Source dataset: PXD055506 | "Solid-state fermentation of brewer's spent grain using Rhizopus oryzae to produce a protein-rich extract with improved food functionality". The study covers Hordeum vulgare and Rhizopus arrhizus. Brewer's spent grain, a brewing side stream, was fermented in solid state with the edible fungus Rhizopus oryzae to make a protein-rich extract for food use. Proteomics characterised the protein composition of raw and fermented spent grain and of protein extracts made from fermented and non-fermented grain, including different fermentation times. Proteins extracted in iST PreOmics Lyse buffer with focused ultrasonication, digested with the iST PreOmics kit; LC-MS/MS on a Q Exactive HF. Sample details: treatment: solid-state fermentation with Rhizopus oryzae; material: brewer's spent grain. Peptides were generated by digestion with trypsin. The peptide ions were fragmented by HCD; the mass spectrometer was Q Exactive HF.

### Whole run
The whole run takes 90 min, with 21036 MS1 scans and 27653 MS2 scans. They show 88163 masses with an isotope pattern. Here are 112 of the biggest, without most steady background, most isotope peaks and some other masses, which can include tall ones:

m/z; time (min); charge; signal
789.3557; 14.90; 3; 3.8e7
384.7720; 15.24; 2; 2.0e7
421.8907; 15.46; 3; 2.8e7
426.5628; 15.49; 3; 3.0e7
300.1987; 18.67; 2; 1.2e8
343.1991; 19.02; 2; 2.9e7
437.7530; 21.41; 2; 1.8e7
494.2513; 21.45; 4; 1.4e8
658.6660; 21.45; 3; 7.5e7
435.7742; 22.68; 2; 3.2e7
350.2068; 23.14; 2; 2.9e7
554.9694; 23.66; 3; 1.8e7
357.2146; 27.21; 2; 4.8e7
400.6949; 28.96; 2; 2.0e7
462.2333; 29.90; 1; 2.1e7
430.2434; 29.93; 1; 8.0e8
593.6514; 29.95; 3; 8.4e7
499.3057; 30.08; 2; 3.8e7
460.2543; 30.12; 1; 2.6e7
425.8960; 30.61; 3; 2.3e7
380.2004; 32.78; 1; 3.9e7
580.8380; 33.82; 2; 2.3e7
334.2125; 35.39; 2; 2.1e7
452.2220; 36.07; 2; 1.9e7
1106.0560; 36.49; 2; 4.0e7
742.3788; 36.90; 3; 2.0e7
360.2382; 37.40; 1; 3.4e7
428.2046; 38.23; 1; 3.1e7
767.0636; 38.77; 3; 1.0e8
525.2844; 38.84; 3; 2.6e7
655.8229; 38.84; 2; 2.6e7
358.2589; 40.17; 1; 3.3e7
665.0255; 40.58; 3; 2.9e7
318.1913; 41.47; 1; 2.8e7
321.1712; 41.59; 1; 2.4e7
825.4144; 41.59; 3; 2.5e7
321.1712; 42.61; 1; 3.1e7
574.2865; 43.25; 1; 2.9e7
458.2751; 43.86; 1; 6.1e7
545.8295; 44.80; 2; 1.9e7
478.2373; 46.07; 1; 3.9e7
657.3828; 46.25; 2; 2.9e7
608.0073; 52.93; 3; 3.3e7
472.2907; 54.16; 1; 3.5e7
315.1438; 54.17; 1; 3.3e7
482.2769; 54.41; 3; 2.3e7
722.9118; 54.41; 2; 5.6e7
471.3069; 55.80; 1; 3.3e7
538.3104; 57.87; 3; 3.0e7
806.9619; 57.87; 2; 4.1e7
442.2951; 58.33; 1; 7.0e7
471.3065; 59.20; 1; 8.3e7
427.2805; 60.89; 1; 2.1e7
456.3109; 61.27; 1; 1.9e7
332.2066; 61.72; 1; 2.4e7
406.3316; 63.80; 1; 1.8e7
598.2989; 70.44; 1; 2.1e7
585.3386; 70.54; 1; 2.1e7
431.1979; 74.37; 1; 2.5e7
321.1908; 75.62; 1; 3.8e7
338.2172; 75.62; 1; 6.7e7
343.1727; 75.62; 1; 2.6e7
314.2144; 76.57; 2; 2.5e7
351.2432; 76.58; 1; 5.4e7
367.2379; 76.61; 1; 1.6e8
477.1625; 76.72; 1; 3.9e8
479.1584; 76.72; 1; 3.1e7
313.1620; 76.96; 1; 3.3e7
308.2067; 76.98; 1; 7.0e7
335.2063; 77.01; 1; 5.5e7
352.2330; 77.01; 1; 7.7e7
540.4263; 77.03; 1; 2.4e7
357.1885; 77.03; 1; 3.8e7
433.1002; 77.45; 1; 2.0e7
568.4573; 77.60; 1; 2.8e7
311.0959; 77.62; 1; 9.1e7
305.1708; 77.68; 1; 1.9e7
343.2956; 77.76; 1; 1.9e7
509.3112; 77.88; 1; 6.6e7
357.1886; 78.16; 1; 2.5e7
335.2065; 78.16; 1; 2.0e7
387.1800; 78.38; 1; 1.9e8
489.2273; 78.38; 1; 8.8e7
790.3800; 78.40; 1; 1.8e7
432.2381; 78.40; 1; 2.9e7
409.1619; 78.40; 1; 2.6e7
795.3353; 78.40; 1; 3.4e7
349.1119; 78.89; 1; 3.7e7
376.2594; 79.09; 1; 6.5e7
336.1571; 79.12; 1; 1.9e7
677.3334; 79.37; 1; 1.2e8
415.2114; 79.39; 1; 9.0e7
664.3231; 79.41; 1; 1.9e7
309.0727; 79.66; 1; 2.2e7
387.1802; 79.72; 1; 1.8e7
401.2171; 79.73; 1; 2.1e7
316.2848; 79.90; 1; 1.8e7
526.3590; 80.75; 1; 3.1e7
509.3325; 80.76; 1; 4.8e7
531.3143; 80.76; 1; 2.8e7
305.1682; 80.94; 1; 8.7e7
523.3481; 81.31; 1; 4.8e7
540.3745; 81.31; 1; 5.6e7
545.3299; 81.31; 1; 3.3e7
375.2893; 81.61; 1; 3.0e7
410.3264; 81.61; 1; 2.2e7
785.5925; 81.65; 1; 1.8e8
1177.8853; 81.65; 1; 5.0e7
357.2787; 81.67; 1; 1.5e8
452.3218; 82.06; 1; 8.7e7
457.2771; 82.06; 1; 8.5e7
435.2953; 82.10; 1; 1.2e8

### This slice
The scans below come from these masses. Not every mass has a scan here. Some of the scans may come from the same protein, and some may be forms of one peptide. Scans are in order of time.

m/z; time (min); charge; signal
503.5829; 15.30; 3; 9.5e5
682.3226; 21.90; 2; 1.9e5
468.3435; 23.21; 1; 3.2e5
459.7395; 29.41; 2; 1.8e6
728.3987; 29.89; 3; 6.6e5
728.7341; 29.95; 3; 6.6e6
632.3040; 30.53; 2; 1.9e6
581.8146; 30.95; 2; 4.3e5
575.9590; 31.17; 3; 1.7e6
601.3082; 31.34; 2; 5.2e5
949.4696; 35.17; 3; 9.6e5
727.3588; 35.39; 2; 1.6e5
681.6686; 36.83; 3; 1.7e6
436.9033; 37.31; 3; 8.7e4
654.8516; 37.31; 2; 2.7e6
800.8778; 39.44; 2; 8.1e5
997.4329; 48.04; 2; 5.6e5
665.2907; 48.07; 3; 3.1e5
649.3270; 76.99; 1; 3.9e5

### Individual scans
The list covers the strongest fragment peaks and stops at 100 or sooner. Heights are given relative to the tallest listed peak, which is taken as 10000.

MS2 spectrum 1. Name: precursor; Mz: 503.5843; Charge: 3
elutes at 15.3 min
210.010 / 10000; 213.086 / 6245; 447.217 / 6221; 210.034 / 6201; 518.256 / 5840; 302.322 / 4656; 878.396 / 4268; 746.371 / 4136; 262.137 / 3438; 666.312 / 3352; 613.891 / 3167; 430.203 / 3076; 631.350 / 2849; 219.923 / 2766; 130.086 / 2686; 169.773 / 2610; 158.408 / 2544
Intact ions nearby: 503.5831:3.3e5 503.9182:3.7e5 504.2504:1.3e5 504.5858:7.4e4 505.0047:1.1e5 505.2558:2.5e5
Rank 1: EAVHGTAPDIAGQDK (confidence 90%)
Source protein: Isocitrate dehydrogenase [NAD] subunit 2, mitochondrial (G6F51_007498, A0A9P6XHG1)
Labelled peaks:
130.09	y1-NH3
213.09	int PD
262.14	y2
447.22	y4
518.26	y5
631.35	y6
666.31	b7
746.37	y7
878.40	b9

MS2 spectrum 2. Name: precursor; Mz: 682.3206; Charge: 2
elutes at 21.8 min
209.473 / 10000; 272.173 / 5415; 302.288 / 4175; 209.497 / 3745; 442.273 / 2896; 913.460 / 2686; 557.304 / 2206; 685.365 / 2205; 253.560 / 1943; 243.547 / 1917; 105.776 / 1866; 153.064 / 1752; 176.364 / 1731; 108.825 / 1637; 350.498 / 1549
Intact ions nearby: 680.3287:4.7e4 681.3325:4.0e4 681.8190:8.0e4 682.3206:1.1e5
Rank 1: M(ox)SSQDLQDAVPR as its M+1 isotope (confidence 90%)
Source protein: Alpha-1,4 glucan phosphorylase (G6F51_008456, A0A9P6Y6E5)
Labelled peaks:
272.17	y2
442.27	y4
557.30	y5
685.37	y6
913.46	y8

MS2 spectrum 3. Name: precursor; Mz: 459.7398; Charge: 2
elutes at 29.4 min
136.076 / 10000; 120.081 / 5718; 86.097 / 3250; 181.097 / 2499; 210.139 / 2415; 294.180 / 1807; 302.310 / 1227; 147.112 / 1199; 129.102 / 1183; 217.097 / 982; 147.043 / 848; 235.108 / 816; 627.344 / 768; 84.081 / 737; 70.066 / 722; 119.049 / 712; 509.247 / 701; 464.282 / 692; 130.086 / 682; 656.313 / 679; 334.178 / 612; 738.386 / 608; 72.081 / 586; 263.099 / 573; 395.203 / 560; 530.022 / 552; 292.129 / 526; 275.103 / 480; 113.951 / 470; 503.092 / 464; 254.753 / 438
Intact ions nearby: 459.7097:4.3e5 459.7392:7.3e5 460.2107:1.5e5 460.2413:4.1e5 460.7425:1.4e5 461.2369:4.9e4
Rank 1: YQYGIFK (confidence 95%)
Source protein: Alpha-1,4 glucan phosphorylase (G6F51_008456, A0A9P6Y6E5)
Labelled peaks:
84.08	immonium K-NH3
86.10	immonium L/I
120.08	immonium F
129.10	y1-H2O
130.09	y1-NH3
136.08	immonium Y
147.11	y1
275.10	b2-NH3
292.13	b2
294.18	y2
464.28	y4
627.34	y5
738.39	y6-NH3

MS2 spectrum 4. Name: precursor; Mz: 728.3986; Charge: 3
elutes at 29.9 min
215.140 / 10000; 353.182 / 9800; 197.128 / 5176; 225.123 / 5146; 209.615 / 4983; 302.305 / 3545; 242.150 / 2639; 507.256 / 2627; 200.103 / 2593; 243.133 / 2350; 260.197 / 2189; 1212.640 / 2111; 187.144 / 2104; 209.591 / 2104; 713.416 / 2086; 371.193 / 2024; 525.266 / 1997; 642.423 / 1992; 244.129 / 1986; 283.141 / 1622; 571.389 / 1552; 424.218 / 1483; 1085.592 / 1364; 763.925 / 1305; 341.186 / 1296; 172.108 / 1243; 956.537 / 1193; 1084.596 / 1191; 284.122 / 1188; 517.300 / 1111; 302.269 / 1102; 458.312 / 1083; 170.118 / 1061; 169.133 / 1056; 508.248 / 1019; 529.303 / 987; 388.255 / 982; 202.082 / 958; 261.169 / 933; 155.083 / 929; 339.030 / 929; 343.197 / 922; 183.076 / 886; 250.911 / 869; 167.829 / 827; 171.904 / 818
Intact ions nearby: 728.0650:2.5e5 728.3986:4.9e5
Rank 1: ELQATLSNIQQSRPVEQLK as its M+1 isotope (confidence 98%)
Source protein: ATP synthase subunit d, mitochondrial (G6F51_000544, A0A9P6X9G9)
Labelled peaks:
169.13	int PV-CO
172.11	int QA-CO
197.13	int PV
200.10	int QA
202.08	int SN
215.14	a2
225.12	b2-H2O
242.15	int LQ
243.13	b2
260.20	y2
343.20	a3
353.18	b3-H2O
371.19	b3
388.26	y3
424.22	b4-H2O
517.30	y4
525.27	b5-H2O
713.42	y6
763.93	y13++
956.54	y8
1084.60	y9
1085.59	y9 isotope

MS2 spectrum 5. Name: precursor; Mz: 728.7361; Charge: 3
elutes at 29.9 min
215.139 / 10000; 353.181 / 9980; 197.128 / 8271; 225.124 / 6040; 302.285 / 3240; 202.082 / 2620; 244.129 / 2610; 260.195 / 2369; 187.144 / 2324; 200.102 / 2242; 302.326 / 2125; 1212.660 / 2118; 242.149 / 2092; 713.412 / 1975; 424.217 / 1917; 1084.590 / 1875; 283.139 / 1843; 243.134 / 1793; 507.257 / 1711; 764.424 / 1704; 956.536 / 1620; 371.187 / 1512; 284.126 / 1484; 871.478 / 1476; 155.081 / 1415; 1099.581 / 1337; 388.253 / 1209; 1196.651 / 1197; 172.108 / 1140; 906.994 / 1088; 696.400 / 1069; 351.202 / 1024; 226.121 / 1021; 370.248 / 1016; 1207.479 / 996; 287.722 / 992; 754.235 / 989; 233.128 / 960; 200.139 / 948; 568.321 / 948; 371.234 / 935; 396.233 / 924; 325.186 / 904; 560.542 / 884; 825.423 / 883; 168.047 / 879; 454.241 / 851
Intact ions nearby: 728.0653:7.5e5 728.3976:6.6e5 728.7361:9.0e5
Rank 1: ELQATLSNIQQSRPVEQLK as its M+2 isotope (confidence 85%); ELQATLSN(deam)IQQSRPVEQLK as its M+1 isotope (confidence 5%)
Either deamidation, or the instrument picked a heavier isotope.
Source protein: ATP synthase subunit d, mitochondrial (G6F51_000544, A0A9P6X9G9)
Labelled peaks for the first candidate:
172.11	int QA-CO
197.13	int PV
200.10	int QA
202.08	int SN
215.14	a2
225.12	b2-H2O
242.15	int LQ
243.13	b2
260.20	y2
353.18	b3-H2O
371.19	b3
371.23	y3-NH3
388.25	y3
424.22	b4-H2O
696.40	y6-NH3
713.41	y6
956.54	y8
1084.59	y9
1212.66	y10

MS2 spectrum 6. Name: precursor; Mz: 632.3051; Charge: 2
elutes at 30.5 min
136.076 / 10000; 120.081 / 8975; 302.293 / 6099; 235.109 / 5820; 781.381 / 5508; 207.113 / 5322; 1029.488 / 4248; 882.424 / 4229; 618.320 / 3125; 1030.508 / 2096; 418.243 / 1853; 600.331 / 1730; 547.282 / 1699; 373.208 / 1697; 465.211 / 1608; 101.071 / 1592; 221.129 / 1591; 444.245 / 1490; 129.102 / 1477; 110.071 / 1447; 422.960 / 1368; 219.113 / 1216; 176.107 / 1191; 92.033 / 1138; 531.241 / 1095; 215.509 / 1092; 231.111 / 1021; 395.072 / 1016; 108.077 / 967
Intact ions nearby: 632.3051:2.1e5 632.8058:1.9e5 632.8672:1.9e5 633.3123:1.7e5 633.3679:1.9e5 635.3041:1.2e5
Rank 1: YAFTYAESVGR (confidence 99%)
Source protein: Isocitrate dehydrogenase [NAD] subunit 2, mitochondrial (G6F51_007498, A0A9P6XHG1)
Labelled peaks:
120.08	immonium F
136.08	immonium Y
207.11	a2
219.11	int AF
235.11	b2
418.24	y4
465.21	b4-H2O
547.28	y5
618.32	y6
781.38	y7
882.42	y8
1029.49	y9

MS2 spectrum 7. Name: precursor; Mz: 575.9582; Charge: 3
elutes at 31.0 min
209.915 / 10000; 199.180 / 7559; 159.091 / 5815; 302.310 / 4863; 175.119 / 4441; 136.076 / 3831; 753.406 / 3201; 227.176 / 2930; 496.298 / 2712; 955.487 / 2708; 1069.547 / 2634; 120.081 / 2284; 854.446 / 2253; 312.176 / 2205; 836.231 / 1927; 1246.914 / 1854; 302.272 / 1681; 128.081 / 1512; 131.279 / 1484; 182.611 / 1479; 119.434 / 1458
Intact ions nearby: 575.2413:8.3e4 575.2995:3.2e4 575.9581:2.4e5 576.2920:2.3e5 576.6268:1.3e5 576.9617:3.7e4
Rank 1: LLEDWNTTQEALHR (confidence 99%)
Source protein: Alpha-1,4 glucan phosphorylase (G6F51_008456, A0A9P6Y6E5)
Labelled peaks:
159.09	immonium W
175.12	y1
199.18	a2
227.18	b2
312.18	y2
496.30	y4
753.41	y6
854.45	y7
955.49	y8
1069.55	y9

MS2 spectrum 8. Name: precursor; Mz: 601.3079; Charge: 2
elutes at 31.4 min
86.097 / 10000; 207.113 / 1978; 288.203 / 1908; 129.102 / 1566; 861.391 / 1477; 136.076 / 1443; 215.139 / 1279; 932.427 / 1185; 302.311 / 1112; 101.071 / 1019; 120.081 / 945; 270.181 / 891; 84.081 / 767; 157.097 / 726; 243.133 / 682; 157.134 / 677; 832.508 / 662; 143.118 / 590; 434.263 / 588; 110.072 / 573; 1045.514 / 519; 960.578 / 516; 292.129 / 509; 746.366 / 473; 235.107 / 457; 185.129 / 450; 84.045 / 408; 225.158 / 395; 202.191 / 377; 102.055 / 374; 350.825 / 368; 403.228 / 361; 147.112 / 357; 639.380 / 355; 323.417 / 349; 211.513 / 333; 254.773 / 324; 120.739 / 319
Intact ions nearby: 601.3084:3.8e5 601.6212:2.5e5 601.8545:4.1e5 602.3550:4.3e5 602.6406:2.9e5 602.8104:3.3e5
Rank 1: GVLADEVDDIR (confidence 99%)
Source protein: Alpha-1,4 glucan phosphorylase (G6F51_008456, A0A9P6Y6E5)
Labelled peaks:
84.05	immonium E-H2O
86.10	immonium L/I
102.06	immonium E
129.10	a2
157.10	b2
157.13	int LA-CO
185.13	int LA
270.18	b3
288.20	y2
403.23	y3
746.37	y6
861.39	y7
932.43	y8
1045.51	y9

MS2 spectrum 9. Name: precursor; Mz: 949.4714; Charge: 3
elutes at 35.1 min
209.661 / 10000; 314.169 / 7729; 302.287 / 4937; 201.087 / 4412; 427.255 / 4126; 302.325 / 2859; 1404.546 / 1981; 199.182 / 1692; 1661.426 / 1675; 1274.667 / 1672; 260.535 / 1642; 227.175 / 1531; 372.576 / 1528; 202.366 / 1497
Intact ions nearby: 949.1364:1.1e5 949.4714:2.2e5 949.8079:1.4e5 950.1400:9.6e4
Rank 1: AELIIPASDISQHISTAGTEASGTSNM(ox)K as its M+1 isotope (confidence 60%)
Source protein: Alpha-1,4 glucan phosphorylase (G6F51_008456, A0A9P6Y6E5), if the peptide is right
Labelled peaks:
201.09	b2
314.17	b3
427.26	b4

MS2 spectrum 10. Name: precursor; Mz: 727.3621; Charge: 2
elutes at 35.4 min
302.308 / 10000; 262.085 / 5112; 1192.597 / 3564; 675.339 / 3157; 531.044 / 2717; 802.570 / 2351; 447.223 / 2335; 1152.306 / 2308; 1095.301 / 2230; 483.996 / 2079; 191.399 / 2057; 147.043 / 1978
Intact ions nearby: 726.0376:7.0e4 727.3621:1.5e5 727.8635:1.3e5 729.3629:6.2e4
Rank 1: NM(ox)LYQILDNSAR (confidence 55%)
Source protein: Programmed cell death protein 5 (G6F51_001147, A0A9P6XKT8), if the peptide is right
Labelled peaks:
262.09	b2
447.22	y4
675.34	y6

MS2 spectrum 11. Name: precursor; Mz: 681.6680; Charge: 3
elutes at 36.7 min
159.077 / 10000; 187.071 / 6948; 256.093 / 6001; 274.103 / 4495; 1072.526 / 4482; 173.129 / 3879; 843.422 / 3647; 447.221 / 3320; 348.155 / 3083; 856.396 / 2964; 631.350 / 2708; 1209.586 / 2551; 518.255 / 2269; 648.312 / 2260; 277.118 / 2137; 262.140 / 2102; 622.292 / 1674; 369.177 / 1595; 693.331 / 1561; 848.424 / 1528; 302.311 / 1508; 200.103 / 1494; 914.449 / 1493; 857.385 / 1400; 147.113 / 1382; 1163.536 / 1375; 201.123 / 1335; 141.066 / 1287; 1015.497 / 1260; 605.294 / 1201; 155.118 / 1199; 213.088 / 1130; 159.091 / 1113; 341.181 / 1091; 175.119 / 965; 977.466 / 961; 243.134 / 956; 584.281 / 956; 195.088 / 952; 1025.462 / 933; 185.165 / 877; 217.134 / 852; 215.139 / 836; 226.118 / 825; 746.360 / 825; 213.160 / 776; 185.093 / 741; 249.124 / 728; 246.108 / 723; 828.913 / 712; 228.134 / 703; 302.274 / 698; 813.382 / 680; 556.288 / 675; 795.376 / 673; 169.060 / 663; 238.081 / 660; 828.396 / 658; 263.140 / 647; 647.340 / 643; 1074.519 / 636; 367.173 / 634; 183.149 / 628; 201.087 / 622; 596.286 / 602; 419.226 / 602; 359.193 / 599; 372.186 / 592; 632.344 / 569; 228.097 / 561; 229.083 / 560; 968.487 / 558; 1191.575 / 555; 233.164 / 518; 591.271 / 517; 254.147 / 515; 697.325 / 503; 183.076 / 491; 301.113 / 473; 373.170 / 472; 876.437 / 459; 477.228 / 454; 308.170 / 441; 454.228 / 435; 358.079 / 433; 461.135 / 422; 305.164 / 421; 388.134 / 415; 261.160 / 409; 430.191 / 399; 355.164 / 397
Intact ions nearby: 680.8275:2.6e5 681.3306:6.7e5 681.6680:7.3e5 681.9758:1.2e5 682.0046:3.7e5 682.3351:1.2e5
Rank 1: DASIFEAVHGTAPDIAGQDK as its M+1 isotope (confidence 99%)
Source protein: Isocitrate dehydrogenase [NAD] subunit 2, mitochondrial (G6F51_007498, A0A9P6XHG1)
Labelled peaks:
147.11	y1
159.08	a2
169.06	b2-H2O
173.13	int SI-CO
183.08	int EA-H2O
185.09	int PD-CO
187.07	b2
195.09	int HG
201.09	int EA
201.12	int SI
213.09	int PD
233.16	int IF-CO
246.11	a3
249.12	int FE-CO
256.09	b3-H2O
261.16	int IF
262.14	y2
274.10	b3
277.12	int FE
301.11	int GQD
308.17	int AVH
348.16	int FEA
367.17	int HGTA
369.18	b4-H2O
372.19	y3-H2O
373.17	y3-NH3
419.23	int ASIF
430.19	y4-NH3
447.22	y4
454.23	int PDIAG
518.26	y5
596.29	y12-H2O++
605.29	y12++
631.35	y6
697.33	b14-H2O++
746.36	y7
828.40	y16++
843.42	y8
876.44	y17-NH3++
914.45	y9
1015.50	y10
1072.53	y11
1191.58	y12-H2O
1209.59	y12

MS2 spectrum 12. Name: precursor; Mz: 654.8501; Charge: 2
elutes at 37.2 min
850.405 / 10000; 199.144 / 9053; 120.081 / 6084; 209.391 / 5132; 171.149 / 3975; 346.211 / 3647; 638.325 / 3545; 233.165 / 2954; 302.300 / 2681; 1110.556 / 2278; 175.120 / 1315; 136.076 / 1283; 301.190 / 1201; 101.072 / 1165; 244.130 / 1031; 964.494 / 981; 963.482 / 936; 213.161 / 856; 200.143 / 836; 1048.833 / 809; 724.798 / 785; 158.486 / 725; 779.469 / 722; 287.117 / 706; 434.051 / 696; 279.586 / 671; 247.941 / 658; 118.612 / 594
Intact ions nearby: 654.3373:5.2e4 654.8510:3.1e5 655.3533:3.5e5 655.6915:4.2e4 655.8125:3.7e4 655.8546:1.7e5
Rank 1: VVFIPDYNVSR (confidence 99%)
Source protein: Alpha-1,4 glucan phosphorylase (G6F51_008456, A0A9P6Y6E5)
Labelled peaks:
120.08	immonium F
136.08	immonium Y
171.15	a2
175.12	y1
199.14	b2
346.21	b3
638.33	y5
850.41	y7
963.48	y8
964.49	y8 isotope
1110.56	y9

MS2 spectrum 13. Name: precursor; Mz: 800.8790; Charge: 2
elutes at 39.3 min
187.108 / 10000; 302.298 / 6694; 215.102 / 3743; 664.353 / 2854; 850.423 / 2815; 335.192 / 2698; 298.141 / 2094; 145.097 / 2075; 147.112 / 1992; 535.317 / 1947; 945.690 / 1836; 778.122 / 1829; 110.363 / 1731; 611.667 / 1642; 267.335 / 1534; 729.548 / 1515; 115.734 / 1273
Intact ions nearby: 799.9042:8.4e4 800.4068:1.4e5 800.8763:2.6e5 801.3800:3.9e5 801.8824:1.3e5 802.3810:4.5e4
Rank 1: DVTASNYWESISTK (confidence 90%)
Source protein: chitin deacetylase (G6F51_009117, A0A9P6Y557)
Labelled peaks:
147.11	y1
187.11	a2
215.10	b2
298.14	b3-H2O
335.19	y3
535.32	y5
664.35	y6
850.42	y7

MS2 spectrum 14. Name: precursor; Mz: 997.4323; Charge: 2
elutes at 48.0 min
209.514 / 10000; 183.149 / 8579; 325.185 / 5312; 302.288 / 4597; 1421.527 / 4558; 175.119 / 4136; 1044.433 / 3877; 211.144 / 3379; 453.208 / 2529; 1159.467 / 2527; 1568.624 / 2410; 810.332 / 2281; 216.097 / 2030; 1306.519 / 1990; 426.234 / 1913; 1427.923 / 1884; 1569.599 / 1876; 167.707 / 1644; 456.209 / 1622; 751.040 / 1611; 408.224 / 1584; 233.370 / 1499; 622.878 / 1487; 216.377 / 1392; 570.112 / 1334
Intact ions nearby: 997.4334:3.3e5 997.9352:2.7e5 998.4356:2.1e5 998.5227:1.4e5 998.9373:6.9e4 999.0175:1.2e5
Rank 1: PLNTFDFDSFNAGDYDR (confidence 99%)
Source protein: Alpha-1,4 glucan phosphorylase (G6F51_008456, A0A9P6Y6E5)
Labelled peaks:
175.12	y1
183.15	a2
211.14	b2
216.10	int NT
325.19	b3
408.22	b4-H2O
426.23	b4
453.21	y3
810.33	y7
1044.43	y9
1159.47	y10
1306.52	y11
1568.62	y13

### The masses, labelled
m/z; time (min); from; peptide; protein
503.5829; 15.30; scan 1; EAVHGTAPDIAGQDK; Isocitrate dehydrogenase [NAD] subunit 2, mitochondrial (A0A9P6XHG1)
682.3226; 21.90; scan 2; M(ox)SSQDLQDAVPR as its M+1 isotope; Alpha-1,4 glucan phosphorylase (A0A9P6Y6E5)
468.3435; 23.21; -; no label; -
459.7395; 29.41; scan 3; YQYGIFK; Alpha-1,4 glucan phosphorylase (A0A9P6Y6E5)
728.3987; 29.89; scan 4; ELQATLSNIQQSRPVEQLK as its M+1 isotope; ATP synthase subunit d, mitochondrial (A0A9P6X9G9)
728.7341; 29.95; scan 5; ELQATLSNIQQSRPVEQLK as its M+2 isotope; ATP synthase subunit d, mitochondrial (A0A9P6X9G9)
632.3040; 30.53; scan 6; YAFTYAESVGR; Isocitrate dehydrogenase [NAD] subunit 2, mitochondrial (A0A9P6XHG1)
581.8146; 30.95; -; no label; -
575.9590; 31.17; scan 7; LLEDWNTTQEALHR; Alpha-1,4 glucan phosphorylase (A0A9P6Y6E5)
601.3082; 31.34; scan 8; GVLADEVDDIR; Alpha-1,4 glucan phosphorylase (A0A9P6Y6E5)
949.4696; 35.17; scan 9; AELIIPASDISQHISTAGTEASGTSNM(ox)K as its M+1 isotope (uncertain); Alpha-1,4 glucan phosphorylase (A0A9P6Y6E5), if the peptide is right
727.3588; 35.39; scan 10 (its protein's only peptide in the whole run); NM(ox)LYQILDNSAR (uncertain); Programmed cell death protein 5 (A0A9P6XKT8), if the peptide is right (rests on one peptide)
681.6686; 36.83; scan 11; DASIFEAVHGTAPDIAGQDK as its M+1 isotope; Isocitrate dehydrogenase [NAD] subunit 2, mitochondrial (A0A9P6XHG1)
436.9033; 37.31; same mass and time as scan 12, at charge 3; VVFIPDYNVSR; Alpha-1,4 glucan phosphorylase (A0A9P6Y6E5)
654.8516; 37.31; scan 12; VVFIPDYNVSR; Alpha-1,4 glucan phosphorylase (A0A9P6Y6E5)
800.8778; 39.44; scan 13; DVTASNYWESISTK; chitin deacetylase (A0A9P6Y557)
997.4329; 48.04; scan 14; PLNTFDFDSFNAGDYDR; Alpha-1,4 glucan phosphorylase (A0A9P6Y6E5)
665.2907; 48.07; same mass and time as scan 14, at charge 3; PLNTFDFDSFNAGDYDR; Alpha-1,4 glucan phosphorylase (A0A9P6Y6E5)
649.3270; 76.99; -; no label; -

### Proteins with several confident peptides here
- Scans 1, 6 and 11: 3 peptides of Isocitrate dehydrogenase [NAD] subunit 2, mitochondrial (G6F51_007498, A0A9P6XHG1). These scans cover residues 197-207 and 298-317 of its 381 residues.
- Scans 2, 3, 7, 8, 12 and 14: 6 peptides of Alpha-1,4 glucan phosphorylase (G6F51_008456, A0A9P6Y6E5). These scans cover residues 318-331, 416-422, 508-524, 848-859, 900-910 and 970-980 of its 1090 residues. Scan 9 may belong here too.